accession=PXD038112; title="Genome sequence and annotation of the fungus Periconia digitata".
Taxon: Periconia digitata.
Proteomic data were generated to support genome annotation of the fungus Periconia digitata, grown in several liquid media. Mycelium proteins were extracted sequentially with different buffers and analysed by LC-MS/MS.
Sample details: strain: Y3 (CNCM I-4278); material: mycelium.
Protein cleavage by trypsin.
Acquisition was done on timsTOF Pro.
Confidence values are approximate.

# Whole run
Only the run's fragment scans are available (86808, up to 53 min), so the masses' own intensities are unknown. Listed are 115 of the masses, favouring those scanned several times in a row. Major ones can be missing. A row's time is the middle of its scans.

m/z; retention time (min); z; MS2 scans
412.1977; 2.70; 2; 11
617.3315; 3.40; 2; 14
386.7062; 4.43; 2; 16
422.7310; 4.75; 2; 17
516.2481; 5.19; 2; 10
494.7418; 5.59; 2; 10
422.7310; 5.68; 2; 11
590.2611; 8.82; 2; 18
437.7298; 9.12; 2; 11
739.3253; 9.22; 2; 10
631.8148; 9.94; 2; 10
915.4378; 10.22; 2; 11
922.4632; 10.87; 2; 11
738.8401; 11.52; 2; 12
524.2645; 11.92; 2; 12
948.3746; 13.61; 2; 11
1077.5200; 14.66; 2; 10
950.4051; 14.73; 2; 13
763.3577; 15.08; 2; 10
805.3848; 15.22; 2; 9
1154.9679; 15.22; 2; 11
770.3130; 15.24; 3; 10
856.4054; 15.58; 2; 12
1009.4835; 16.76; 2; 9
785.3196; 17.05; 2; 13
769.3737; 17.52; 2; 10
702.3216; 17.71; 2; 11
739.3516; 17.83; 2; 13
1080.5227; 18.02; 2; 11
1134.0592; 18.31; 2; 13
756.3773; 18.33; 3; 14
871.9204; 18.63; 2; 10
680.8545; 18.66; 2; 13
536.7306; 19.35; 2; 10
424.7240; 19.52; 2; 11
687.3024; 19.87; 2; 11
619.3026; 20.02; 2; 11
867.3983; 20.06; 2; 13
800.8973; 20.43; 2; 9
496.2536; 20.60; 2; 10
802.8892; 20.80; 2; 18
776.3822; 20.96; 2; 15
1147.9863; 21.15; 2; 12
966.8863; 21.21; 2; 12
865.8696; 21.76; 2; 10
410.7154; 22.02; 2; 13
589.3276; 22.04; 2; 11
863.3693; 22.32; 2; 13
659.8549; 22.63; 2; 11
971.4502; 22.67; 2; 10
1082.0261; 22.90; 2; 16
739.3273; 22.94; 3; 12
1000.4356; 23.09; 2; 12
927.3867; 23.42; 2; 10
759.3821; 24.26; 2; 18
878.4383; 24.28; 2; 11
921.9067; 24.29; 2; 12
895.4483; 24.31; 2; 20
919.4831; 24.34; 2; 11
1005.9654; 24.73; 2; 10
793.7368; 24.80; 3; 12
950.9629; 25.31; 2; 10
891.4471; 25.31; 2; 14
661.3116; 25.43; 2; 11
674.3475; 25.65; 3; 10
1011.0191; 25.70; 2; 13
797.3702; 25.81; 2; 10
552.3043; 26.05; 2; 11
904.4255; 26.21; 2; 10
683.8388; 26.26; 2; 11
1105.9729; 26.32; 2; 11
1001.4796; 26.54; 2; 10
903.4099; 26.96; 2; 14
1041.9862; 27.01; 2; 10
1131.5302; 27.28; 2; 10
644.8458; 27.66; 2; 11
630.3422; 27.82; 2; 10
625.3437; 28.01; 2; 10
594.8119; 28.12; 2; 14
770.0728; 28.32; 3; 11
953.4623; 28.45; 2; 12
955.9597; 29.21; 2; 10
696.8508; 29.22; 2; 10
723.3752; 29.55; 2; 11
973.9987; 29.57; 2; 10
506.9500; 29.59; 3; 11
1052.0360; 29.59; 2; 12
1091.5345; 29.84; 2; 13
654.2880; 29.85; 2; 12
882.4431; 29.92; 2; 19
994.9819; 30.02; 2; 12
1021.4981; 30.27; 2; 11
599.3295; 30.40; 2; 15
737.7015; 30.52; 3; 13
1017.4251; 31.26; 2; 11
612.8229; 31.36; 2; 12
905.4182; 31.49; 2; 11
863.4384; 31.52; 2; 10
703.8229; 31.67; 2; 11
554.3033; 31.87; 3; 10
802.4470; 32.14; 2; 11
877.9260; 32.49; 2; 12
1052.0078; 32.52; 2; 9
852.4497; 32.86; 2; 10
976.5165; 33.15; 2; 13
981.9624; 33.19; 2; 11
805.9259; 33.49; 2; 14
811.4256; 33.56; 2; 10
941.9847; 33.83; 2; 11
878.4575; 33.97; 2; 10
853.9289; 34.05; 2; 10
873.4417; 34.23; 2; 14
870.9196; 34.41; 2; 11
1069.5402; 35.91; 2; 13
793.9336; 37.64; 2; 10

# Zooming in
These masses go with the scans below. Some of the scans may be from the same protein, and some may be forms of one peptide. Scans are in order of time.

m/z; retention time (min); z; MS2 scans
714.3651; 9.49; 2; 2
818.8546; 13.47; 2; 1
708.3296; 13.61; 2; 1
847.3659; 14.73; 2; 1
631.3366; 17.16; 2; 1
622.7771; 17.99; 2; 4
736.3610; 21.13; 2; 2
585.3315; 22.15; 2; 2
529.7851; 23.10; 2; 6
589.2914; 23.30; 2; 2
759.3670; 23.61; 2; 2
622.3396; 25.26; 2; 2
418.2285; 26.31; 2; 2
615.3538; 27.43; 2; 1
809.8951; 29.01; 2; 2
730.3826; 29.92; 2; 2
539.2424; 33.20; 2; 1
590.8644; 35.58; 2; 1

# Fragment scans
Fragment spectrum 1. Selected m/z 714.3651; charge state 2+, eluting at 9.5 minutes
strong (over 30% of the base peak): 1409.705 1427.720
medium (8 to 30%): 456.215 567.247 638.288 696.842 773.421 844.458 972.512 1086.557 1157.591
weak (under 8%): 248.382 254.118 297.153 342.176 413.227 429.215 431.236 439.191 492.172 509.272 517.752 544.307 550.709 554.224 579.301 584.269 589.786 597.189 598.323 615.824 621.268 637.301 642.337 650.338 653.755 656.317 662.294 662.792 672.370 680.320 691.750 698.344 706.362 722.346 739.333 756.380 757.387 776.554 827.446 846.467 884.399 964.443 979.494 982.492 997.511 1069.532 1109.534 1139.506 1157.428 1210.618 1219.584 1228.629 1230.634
Interpretation: QAAANQATQIQQR
Reliability: very strong, 99%
Protein: Vacuolar protein sorting-associated protein (PDIGIT_LOCUS3501, A0A9W4U7I2)
Fragment assignments: 342.176 b4; 431.236 y3; 439.191 b5-17; 456.215 b5; 544.307 y4; 567.247 b6-17; 579.301 y10^2; 584.269 b6; 637.301 b7-18; 638.288 b7-17; 650.338 y12^2; 672.370 y5; 739.333 b8-17; 773.421 y6; 827.446 y7-17; 844.458 y7; 972.512 y8; 979.494 b10-18; 997.511 b10; 1069.532 y9-17; 1086.557 y9; 1157.591 y10; 1210.618 y11-18; 1228.629 y11; 1427.720 precursor

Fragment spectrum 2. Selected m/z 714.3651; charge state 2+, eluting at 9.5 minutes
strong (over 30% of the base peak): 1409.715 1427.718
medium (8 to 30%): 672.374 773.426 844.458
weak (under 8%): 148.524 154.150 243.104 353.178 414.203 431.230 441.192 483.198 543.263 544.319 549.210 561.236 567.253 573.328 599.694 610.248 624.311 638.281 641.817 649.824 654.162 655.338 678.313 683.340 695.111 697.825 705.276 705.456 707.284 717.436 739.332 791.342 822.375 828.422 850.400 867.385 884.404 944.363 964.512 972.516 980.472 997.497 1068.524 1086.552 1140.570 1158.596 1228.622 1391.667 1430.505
Same precursor as scan 1 and at about the same time. The peaks in common include scan 1's y3, y4, y5, y6, y7, y8, y9 and y11.
Interpretation: QAAANQATQIQQR
Reliability: very strong, 99%
Protein: Vacuolar protein sorting-associated protein (PDIGIT_LOCUS3501, A0A9W4U7I2)
Fragment assignments: 414.203 y3-17; 431.230 y3; 544.319 y4; 567.253 b6-17; 638.281 b7-17; 641.817 y12-17^2; 655.338 y5-17; 672.374 y5; 739.332 b8-17; 773.426 y6; 844.458 y7; 867.385 b9-17; 884.404 b9; 972.516 y8; 980.472 b10-17; 997.497 b10; 1086.552 y9; 1140.570 y10-17; 1228.622 y11; 1427.718 precursor

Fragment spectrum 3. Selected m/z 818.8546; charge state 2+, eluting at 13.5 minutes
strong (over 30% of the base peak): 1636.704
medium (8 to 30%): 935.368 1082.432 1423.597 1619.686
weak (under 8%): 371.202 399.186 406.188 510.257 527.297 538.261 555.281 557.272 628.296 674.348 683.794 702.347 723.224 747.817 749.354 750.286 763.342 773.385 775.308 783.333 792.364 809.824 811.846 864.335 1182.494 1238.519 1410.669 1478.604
Interpretation: AAAGQGVFANDDNDSGK
Reliability: very strong, 99%
Protein: Vacuolar protein sorting-associated protein (PDIGIT_LOCUS3501, A0A9W4U7I2)
Fragment assignments: 406.188 y4; 538.261 b7-17; 555.281 b7; 683.794 y13^2; 702.347 b8; 747.817 y15^2; 750.286 y7; 773.385 b9; 783.333 y16^2; 864.335 y8; 935.368 y9; 1082.432 y10; 1238.519 y12; 1423.597 y14; 1636.704 precursor

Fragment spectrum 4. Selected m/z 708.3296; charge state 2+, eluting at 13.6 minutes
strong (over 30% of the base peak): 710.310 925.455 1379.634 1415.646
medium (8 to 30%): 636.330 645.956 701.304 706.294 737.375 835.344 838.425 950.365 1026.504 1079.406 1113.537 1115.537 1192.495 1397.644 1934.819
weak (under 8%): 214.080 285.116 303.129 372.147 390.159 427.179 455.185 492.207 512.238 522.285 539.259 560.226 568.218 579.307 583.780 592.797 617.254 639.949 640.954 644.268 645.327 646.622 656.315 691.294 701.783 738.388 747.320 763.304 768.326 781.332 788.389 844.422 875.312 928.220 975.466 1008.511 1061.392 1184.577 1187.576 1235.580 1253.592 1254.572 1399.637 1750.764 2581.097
Interpretation: SGSASTSTTGGFEVK
Reliability: very strong, 99%
Protein: Vacuolar protein sorting-associated protein (PDIGIT_LOCUS3501, A0A9W4U7I2)
Fragment assignments: 214.080 b3-18; 285.116 b4-18; 303.129 b4; 372.147 b5-18; 390.159 b5; 522.285 y4; 560.226 b7-18; 579.307 y5; 583.780 y12-18^2; 592.797 y12^2; 636.330 y6; 656.315 y14-17^2; 737.375 y7; 838.425 y8; 925.455 y9; 1008.511 y10-18; 1026.504 y10; 1113.537 y11; 1184.577 y12; 1253.592 y13-18; 1254.572 y13-17; 1415.646 precursor

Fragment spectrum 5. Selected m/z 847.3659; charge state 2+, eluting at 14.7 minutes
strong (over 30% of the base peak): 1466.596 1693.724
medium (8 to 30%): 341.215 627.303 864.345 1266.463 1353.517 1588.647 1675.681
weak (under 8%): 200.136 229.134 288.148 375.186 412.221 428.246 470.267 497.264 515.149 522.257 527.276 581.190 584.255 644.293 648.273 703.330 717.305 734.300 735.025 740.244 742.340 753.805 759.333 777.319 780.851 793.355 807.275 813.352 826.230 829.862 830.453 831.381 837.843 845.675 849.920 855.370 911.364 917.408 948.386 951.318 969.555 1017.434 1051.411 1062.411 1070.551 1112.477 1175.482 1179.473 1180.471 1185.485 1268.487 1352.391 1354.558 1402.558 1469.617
Interpretation: NIISSEDASEEDEQK
Reliability: very strong, 99%
Protein: Vacuolar protein sorting-associated protein (PDIGIT_LOCUS3501, A0A9W4U7I2)
Fragment assignments: 200.136 a2; 341.215 b3; 428.246 b4; 497.264 b5-18; 648.273 y5; 777.319 y6; 813.352 b8-17; 864.345 y7; 917.408 b9; 1353.517 y12; 1466.596 y13; 1693.724 precursor

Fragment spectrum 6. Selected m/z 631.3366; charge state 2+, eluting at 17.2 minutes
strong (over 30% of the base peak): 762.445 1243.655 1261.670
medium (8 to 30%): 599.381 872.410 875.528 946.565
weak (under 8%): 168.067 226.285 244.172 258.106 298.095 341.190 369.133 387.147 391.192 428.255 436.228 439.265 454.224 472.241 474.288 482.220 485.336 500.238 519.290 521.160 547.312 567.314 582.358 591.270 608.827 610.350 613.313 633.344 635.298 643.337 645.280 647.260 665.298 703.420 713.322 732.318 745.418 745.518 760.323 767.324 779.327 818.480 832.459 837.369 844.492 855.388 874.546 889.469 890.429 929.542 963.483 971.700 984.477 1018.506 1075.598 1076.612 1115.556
Interpretation: EGEALYNLKPK
Reliability: very strong, 99%
Protein: Vacuolar protein sorting-associated protein (PDIGIT_LOCUS3501, A0A9W4U7I2)
Fragment assignments: 258.106 internal GEA; 298.095 b3-18; 369.133 b4-18; 387.147 b4; 391.192 internal LYN; 482.220 b5-18; 485.336 y4; 500.238 b5; 519.290 internal YNLK; 582.358 y5-17; 599.381 y5; 645.280 b6-18; 745.418 y6-17; 760.323 b7-17; 762.445 y6; 872.410 b8-18; 875.528 y7; 890.429 b8; 929.542 y8-17; 946.565 y8; 1018.506 b9; 1075.598 y9; 1115.556 b10; 1261.670 precursor

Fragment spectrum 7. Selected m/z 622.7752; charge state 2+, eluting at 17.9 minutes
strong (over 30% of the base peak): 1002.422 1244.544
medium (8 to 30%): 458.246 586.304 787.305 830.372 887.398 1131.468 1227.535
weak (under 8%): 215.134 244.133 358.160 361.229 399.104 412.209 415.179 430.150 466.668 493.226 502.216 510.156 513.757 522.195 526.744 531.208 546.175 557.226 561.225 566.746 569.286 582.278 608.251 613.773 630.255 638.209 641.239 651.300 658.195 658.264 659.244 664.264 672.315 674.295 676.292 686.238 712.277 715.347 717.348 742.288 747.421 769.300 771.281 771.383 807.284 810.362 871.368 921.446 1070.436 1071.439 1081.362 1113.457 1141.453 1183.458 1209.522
Interpretation: LEDGDEQPWR
Reliability: very strong, 99%
Protein: Vacuolar protein sorting-associated protein (PDIGIT_LOCUS3501, A0A9W4U7I2)
Fragment assignments: 215.134 a2; 358.160 b3; 415.179 b4; 458.246 y3; 557.226 y9-18^2; 569.286 y4-17; 586.304 y4; 613.773 precursor-18^2; 641.239 b6-18; 659.244 b6; 715.347 y5; 769.300 b7-18; 787.305 b7; 830.372 y6; 887.398 y7; 1002.422 y8; 1070.436 b9; 1113.457 y9-18; 1131.468 y9; 1244.544 precursor

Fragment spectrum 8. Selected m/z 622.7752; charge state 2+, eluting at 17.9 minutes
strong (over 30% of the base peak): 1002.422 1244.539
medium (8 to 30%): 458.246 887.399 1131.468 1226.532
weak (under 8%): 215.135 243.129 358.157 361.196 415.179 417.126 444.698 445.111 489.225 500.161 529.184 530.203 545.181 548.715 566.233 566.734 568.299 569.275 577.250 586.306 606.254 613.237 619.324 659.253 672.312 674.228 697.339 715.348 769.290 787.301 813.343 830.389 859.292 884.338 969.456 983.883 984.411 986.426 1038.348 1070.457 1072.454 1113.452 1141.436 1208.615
Same precursor as scan 7 and at about the same time. The peaks in common include scan 7's b9, y3, y4, y5, y6, y7, y8 and y9.
Interpretation: LEDGDEQPWR
Reliability: very strong, 99%
Protein: Vacuolar protein sorting-associated protein (PDIGIT_LOCUS3501, A0A9W4U7I2)
Fragment assignments: 215.135 a2; 243.129 b2; 358.157 b3; 361.196 y2; 415.179 b4; 417.126 internal EDGD; 458.246 y3; 530.203 b5; 566.233 y9^2; 568.299 y4-18; 569.275 y4-17; 586.306 y4; 659.253 b6; 697.339 y5-18; 715.348 y5; 769.290 b7-18; 787.301 b7; 813.343 y6-17; 830.389 y6; 887.399 y7; 984.411 y8-18; 1002.422 y8; 1070.457 b9; 1113.452 y9-18; 1131.468 y9; 1244.539 precursor

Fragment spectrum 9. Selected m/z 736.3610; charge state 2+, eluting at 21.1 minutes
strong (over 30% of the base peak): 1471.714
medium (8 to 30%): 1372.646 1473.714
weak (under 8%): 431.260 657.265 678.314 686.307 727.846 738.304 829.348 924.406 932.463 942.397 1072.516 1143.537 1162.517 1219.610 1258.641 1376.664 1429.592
Interpretation: VPLDDSEDAVVANK
Reliability: strong, 90%
Protein: Vacuolar protein sorting-associated protein (PDIGIT_LOCUS3501, A0A9W4U7I2)
Fragment assignments: 431.260 y4; 678.314 y13-17^2; 727.846 precursor-17^2; 924.406 b9-18; 932.463 y9; 942.397 b9; 1162.517 y11; 1372.646 y13; 1471.714 precursor

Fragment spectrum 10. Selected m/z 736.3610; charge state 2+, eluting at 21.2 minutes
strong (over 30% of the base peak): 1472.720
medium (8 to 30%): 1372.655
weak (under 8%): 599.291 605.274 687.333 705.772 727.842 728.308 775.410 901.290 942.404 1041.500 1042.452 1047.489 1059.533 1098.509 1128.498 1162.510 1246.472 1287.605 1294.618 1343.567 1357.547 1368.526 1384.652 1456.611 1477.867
The same precursor as scan 9 and at about the same time. Shared peaks include scan 9's b9, y11 and y13.
Interpretation: VPLDDSEDAVVANK
Reliability: strong, 85%
Protein: Vacuolar protein sorting-associated protein (PDIGIT_LOCUS3501, A0A9W4U7I2)
Fragment assignments: 727.842 precursor-17^2; 942.404 b9; 1047.489 y10; 1162.510 y11; 1372.655 y13

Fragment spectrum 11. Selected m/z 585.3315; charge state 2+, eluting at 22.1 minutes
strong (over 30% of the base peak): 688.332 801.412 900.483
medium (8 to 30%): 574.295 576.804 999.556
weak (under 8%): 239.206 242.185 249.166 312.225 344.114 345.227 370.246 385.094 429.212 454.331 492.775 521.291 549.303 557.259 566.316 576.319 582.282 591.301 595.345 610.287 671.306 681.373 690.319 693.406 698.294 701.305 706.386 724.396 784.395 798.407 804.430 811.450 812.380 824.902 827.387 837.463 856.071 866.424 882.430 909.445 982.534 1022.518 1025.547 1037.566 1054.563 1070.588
Interpretation: VAVVLNNDGIR
Reliability: very strong, 99%
Protein: Vacuolar protein sorting-associated protein (PDIGIT_LOCUS3501, A0A9W4U7I2)
Fragment assignments: 242.185 a3; 312.225 internal VVL; 345.227 y3; 557.259 y5-17; 574.295 y5; 576.319 precursor-18^2; 671.306 y6-17; 688.332 y6; 693.406 b7-17; 784.395 y7-17; 801.412 y7; 900.483 y8; 982.534 y9-17; 999.556 y9; 1070.588 y10

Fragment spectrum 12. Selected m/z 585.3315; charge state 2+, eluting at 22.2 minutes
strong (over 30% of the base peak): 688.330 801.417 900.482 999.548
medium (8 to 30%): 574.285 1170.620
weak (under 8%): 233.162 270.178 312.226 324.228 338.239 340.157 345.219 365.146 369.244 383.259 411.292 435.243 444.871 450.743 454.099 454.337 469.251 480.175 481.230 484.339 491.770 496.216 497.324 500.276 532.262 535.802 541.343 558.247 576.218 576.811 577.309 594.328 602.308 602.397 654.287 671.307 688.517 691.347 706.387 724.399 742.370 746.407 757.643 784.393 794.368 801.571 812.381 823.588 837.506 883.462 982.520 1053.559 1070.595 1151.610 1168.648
The same precursor as scan 11 and at about the same time. Shared peaks include scan 11's y3, y5, y6, y7, y8, y9 and y10.
Interpretation: VAVVLNNDGIR
Reliability: very strong, 99%
Protein: Vacuolar protein sorting-associated protein (PDIGIT_LOCUS3501, A0A9W4U7I2)
Fragment assignments: 270.178 b3; 312.226 internal VVL; 345.219 y3; 369.244 b4; 383.259 internal AVVL; 450.743 y8^2; 491.770 y9-17^2; 500.276 y9^2; 535.802 y10^2; 574.285 y5; 576.811 precursor-17^2; 671.307 y6-17; 688.330 y6; 784.393 y7-17; 801.417 y7; 883.462 y8-17; 900.482 y8; 982.520 y9-17; 999.548 y9; 1053.559 y10-17; 1070.595 y10

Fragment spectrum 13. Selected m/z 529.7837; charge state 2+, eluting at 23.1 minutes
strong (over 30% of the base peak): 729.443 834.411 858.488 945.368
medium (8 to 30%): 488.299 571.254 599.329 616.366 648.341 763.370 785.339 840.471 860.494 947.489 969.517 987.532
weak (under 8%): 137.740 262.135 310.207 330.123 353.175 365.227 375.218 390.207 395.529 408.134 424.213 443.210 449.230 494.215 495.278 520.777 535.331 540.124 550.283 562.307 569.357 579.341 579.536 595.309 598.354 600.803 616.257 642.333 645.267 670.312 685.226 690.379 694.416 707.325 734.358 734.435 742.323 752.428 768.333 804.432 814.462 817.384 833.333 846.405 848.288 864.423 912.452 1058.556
Interpretation: AEELQLIDK
Reliability: very strong, 99%
Protein: Vacuolar protein sorting-associated protein (PDIGIT_LOCUS3501, A0A9W4U7I2)
Fragment assignments: 262.135 y2; 330.123 b3; 365.227 y6^2; 375.218 y3; 443.210 b4; 488.299 y4; 520.777 precursor-18^2; 598.354 y5-18; 599.329 y5-17; 616.366 y5; 729.443 y6; 840.471 y7-18; 858.488 y7; 912.452 b8; 969.517 y8-18; 987.532 y8; 1058.556 precursor

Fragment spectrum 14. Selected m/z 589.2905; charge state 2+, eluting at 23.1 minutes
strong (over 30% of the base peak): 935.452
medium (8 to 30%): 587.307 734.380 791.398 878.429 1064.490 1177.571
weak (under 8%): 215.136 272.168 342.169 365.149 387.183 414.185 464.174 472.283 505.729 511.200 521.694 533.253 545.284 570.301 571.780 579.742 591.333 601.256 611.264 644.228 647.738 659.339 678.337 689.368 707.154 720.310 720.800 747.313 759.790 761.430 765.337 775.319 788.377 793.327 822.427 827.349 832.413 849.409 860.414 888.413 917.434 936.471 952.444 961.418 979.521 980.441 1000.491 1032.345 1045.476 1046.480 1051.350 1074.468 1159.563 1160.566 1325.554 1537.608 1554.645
Interpretation: LEGSGFDSIPR
Reliability: very strong, 99%
Protein: Vacuolar protein sorting-associated protein (PDIGIT_LOCUS3501, A0A9W4U7I2)
Fragment assignments: 215.136 a2; 272.168 y2; 387.183 b4; 472.283 y4; 587.307 y5; 734.380 y6; 765.337 a8; 775.319 b8-18; 791.398 y7; 793.327 b8; 860.414 y8-18; 878.429 y8; 917.434 y9-18; 935.452 y9; 1046.480 y10-18; 1064.490 y10; 1177.571 precursor

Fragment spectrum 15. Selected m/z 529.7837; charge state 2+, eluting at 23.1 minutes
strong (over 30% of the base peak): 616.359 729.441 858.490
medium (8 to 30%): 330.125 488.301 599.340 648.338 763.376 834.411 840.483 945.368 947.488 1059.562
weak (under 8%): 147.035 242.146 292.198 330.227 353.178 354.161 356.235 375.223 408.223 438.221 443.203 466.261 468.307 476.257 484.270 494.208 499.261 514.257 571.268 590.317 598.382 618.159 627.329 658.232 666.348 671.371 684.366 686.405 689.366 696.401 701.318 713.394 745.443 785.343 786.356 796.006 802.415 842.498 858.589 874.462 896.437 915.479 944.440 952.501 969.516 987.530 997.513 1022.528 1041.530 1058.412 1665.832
Same precursor as scan 13 and at about the same time. The peaks in common include that scan's b3, b4, y3, y4, y5, y6, y7 and y8.
Interpretation: AEELQLIDK
Reliability: very strong, 99%
Protein: Vacuolar protein sorting-associated protein (PDIGIT_LOCUS3501, A0A9W4U7I2)
Fragment assignments: 242.146 internal LQ; 330.125 b3; 375.223 y3; 443.203 b4; 484.270 internal ELQL; 488.301 y4; 571.268 b5; 599.340 y5-17; 616.359 y5; 666.348 b6-18; 684.366 b6; 729.441 y6; 840.483 y7-18; 858.490 y7; 969.516 y8-18; 987.530 y8

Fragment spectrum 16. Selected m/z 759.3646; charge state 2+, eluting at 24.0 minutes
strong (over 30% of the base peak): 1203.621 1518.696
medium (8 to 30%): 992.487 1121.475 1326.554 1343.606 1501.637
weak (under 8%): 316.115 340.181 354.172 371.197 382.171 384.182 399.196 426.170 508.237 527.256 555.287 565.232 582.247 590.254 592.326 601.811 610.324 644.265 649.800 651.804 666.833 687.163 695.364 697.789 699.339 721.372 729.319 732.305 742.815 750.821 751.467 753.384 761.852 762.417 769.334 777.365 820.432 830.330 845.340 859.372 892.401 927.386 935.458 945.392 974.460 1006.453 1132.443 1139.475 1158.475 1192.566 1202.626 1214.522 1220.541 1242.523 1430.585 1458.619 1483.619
Interpretation: EGEPIGDVESASLSK
Reliability: strong, 90%
Protein: Vacuolar protein sorting-associated protein (PDIGIT_LOCUS3501, A0A9W4U7I2)
Fragment assignments: 316.115 b3; 508.237 b5-18; 592.326 y6; 601.811 y12^2; 721.372 y7; 820.432 y8; 935.458 y9; 974.460 y10-18; 992.487 y10; 1202.626 y12

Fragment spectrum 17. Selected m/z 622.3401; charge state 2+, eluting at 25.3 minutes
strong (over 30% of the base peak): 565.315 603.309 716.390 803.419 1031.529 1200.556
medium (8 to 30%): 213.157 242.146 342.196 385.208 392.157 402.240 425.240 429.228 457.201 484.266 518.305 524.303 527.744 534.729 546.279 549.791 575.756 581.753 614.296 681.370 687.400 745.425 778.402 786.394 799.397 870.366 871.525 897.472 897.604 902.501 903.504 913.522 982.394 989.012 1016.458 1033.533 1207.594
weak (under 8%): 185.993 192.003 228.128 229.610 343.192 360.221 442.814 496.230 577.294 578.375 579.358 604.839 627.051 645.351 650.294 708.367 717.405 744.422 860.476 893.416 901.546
Interpretation: LVEVSLGADNVK
Reliability: very strong, 99%
Protein: Vacuolar protein sorting-associated protein (PDIGIT_LOCUS3501, A0A9W4U7I2)
Fragment assignments: 213.157 b2; 242.146 internal LGA; 342.196 b3; 343.192 y3-17; 360.221 y3; 429.228 internal EVSL; 546.279 y5; 603.309 y6; 716.390 y7; 786.394 y8-17; 803.419 y8; 902.501 y9; 1031.529 y10

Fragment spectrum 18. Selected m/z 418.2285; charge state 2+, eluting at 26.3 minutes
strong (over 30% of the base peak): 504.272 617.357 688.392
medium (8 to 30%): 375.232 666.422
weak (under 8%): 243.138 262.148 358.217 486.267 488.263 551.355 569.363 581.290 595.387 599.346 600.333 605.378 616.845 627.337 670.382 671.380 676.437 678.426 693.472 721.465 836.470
Interpretation: FALELSR
Reliability: strong, 90%
Protein: Vacuolar protein sorting-associated protein (PDIGIT_LOCUS3501, A0A9W4U7I2)
Fragment assignments: 262.148 y2; 375.232 y3; 486.267 y4-18; 504.272 y4; 599.346 y5-18; 600.333 y5-17; 617.357 y5; 670.382 y6-18; 688.392 y6

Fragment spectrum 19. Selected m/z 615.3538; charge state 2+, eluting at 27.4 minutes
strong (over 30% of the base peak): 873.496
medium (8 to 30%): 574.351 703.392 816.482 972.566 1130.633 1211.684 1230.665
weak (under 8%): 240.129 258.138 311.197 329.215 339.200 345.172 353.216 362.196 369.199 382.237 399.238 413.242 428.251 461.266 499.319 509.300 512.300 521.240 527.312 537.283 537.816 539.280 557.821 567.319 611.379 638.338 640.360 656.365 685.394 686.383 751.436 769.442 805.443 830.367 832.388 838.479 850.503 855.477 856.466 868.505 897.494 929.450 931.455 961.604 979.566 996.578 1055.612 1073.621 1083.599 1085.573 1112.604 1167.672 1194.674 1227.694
Interpretation: VGTVGLELVQSK
Reliability: very strong, 99%
Protein: Vacuolar protein sorting-associated protein (PDIGIT_LOCUS3501, A0A9W4U7I2)
Fragment assignments: 240.129 b3-18; 258.138 b3; 339.200 b4-18; 345.172 y3-17; 362.196 y3; 428.251 y8-18^2; 461.266 y4; 499.319 a6; 509.300 b6-18; 527.312 b6; 574.351 y5; 638.338 b7-18; 656.365 b7; 685.394 y6-18; 703.392 y6; 751.436 b8-18; 769.442 b8; 816.482 y7; 850.503 b9-18; 855.477 y8-18; 856.466 y8-17; 868.505 b9; 873.496 y8; 972.566 y9; 996.578 b10; 1055.612 y10-18; 1073.621 y10; 1083.599 b11; 1112.604 y11-18; 1130.633 y11

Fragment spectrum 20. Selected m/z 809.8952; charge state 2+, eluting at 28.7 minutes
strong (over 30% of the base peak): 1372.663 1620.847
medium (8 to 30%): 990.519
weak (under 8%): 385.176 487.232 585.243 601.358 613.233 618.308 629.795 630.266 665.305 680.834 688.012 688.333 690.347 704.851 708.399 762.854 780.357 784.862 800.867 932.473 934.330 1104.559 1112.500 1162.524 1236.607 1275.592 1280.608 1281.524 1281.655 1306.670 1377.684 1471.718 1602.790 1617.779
Compared with scan 9, this peptide measures about 147.07 Da heavier. Shared peaks include scan 9's y9, y11 and y13.
Interpretation: FVPLDDSEDAVVANK
Reliability: strong, 90%
Protein: Vacuolar protein sorting-associated protein (PDIGIT_LOCUS3501, A0A9W4U7I2)
Fragment assignments: 601.358 y6; 629.795 y12-17^2; 932.473 y9; 1162.524 y11; 1275.592 y12; 1372.663 y13; 1471.718 y14
Another precursor seems to contribute: NQAAMNPANTVFDVK (2+, m/z 810.39): 630.266 b6; 990.519 y9; 1104.559 y10; 1377.684 y13

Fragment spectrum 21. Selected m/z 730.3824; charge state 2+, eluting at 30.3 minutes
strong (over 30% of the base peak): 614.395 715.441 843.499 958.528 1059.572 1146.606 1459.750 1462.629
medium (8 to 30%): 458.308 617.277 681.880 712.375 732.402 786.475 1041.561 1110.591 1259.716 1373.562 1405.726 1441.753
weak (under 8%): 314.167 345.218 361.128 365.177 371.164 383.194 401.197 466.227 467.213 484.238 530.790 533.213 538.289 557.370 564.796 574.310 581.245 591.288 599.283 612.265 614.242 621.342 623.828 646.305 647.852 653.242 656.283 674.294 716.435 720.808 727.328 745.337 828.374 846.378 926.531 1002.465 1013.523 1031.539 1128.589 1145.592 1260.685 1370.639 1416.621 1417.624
Interpretation: EALSTDGATGVLGIR
Reliability: very strong, 99%
Protein: Vacuolar protein sorting-associated protein (PDIGIT_LOCUS3501, A0A9W4U7I2)
Fragment assignments: 314.167 b3; 345.218 y3; 383.194 b4-18; 401.197 b4; 458.308 y4; 484.238 b5-18; 557.370 y5; 564.796 y12-18^2; 614.395 y6; 617.277 b6; 621.342 y13-18^2; 656.283 b7-18; 674.294 b7; 715.441 y7; 727.328 b8-18; 745.337 b8; 786.475 y8; 828.374 b9-18; 843.499 y9; 846.378 b9; 958.528 y10; 1002.465 b11; 1041.561 y11-18; 1059.572 y11; 1128.589 y12-18; 1146.606 y12

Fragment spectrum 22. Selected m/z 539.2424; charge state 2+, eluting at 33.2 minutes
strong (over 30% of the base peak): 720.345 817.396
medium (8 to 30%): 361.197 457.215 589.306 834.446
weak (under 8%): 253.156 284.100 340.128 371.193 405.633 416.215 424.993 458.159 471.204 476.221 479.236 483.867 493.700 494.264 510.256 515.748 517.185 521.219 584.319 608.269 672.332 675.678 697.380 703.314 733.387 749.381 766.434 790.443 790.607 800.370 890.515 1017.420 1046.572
Interpretation: EMPMLDWR
Reliability: very strong, 99%
Protein: Vacuolar protein sorting-associated protein (PDIGIT_LOCUS3501, A0A9W4U7I2)
Fragment assignments: 340.128 b3-18; 361.197 y2; 476.221 y3; 589.306 y4; 703.314 y5-17; 720.345 y5; 800.370 y6-17; 817.396 y6

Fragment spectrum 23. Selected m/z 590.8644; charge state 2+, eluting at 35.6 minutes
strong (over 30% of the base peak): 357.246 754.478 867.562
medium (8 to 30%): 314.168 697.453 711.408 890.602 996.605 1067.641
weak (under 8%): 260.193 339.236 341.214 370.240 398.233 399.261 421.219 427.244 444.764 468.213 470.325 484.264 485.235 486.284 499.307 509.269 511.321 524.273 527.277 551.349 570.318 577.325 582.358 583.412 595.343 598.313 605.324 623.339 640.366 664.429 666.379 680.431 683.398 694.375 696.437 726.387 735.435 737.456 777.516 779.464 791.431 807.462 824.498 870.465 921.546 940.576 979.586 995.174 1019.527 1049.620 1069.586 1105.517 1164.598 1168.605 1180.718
Interpretation: LAEIGNLIPLK
Reliability: very strong, 99%
Protein: Vacuolar protein sorting-associated protein (PDIGIT_LOCUS3501, A0A9W4U7I2)
Fragment assignments: 260.193 y2; 314.168 b3; 339.236 y3-18; 341.214 internal NLI; 357.246 y3; 427.244 b4; 470.325 y4; 484.264 b5; 570.318 a6; 582.358 precursor-17^2; 583.412 y5; 598.313 b6; 680.431 y6-17; 694.375 b7-17; 697.453 y6; 711.408 b7; 737.456 y7-17; 754.478 y7; 807.462 b8-17; 824.498 b8; 867.562 y8; 921.546 b9; 979.586 y9-17; 996.605 y9; 1049.620 y10-18; 1067.641 y10; 1180.718 precursor

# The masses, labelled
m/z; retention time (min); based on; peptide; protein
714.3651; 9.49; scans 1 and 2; QAAANQATQIQQR; Vacuolar protein sorting-associated protein (A0A9W4U7I2)
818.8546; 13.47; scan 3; AAAGQGVFANDDNDSGK; Vacuolar protein sorting-associated protein (A0A9W4U7I2)
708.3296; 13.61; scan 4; SGSASTSTTGGFEVK; Vacuolar protein sorting-associated protein (A0A9W4U7I2)
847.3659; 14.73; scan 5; NIISSEDASEEDEQK; Vacuolar protein sorting-associated protein (A0A9W4U7I2)
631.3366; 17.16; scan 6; EGEALYNLKPK; Vacuolar protein sorting-associated protein (A0A9W4U7I2)
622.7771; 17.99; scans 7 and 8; LEDGDEQPWR; Vacuolar protein sorting-associated protein (A0A9W4U7I2)
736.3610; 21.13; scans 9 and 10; VPLDDSEDAVVANK; Vacuolar protein sorting-associated protein (A0A9W4U7I2)
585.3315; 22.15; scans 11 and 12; VAVVLNNDGIR; Vacuolar protein sorting-associated protein (A0A9W4U7I2)
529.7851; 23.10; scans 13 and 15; AEELQLIDK; Vacuolar protein sorting-associated protein (A0A9W4U7I2)
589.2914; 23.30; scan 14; LEGSGFDSIPR; Vacuolar protein sorting-associated protein (A0A9W4U7I2)
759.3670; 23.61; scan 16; EGEPIGDVESASLSK; Vacuolar protein sorting-associated protein (A0A9W4U7I2)
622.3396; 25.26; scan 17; LVEVSLGADNVK; Vacuolar protein sorting-associated protein (A0A9W4U7I2)
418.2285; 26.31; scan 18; FALELSR; Vacuolar protein sorting-associated protein (A0A9W4U7I2)
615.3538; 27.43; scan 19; VGTVGLELVQSK; Vacuolar protein sorting-associated protein (A0A9W4U7I2)
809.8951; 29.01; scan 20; FVPLDDSEDAVVANK; Vacuolar protein sorting-associated protein (A0A9W4U7I2)
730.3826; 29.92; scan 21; EALSTDGATGVLGIR; Vacuolar protein sorting-associated protein (A0A9W4U7I2)
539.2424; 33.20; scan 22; EMPMLDWR; Vacuolar protein sorting-associated protein (A0A9W4U7I2)
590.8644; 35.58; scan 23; LAEIGNLIPLK; Vacuolar protein sorting-associated protein (A0A9W4U7I2)

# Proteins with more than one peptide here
- Scans 1, 2, 3, 4, 5, 6, 7, 8, 9, 10, 11, 12, 13, 14, 15, 16, 17, 18, 19, 20, 21, 22 and 23: 18 peptides of Vacuolar protein sorting-associated protein (PDIGIT_LOCUS3501, A0A9W4U7I2). These scans cover residues 988-1002, 1099-1109, 1225-1237, 1281-1295, 1316-1324, 1365-1371, 1439-1465, 1812-1819, 1949-1958, 1967-1992, 1998-2008, 2017-2028, 2288-2304, 2554-2564 and 2606-2620 of its 3190 residues.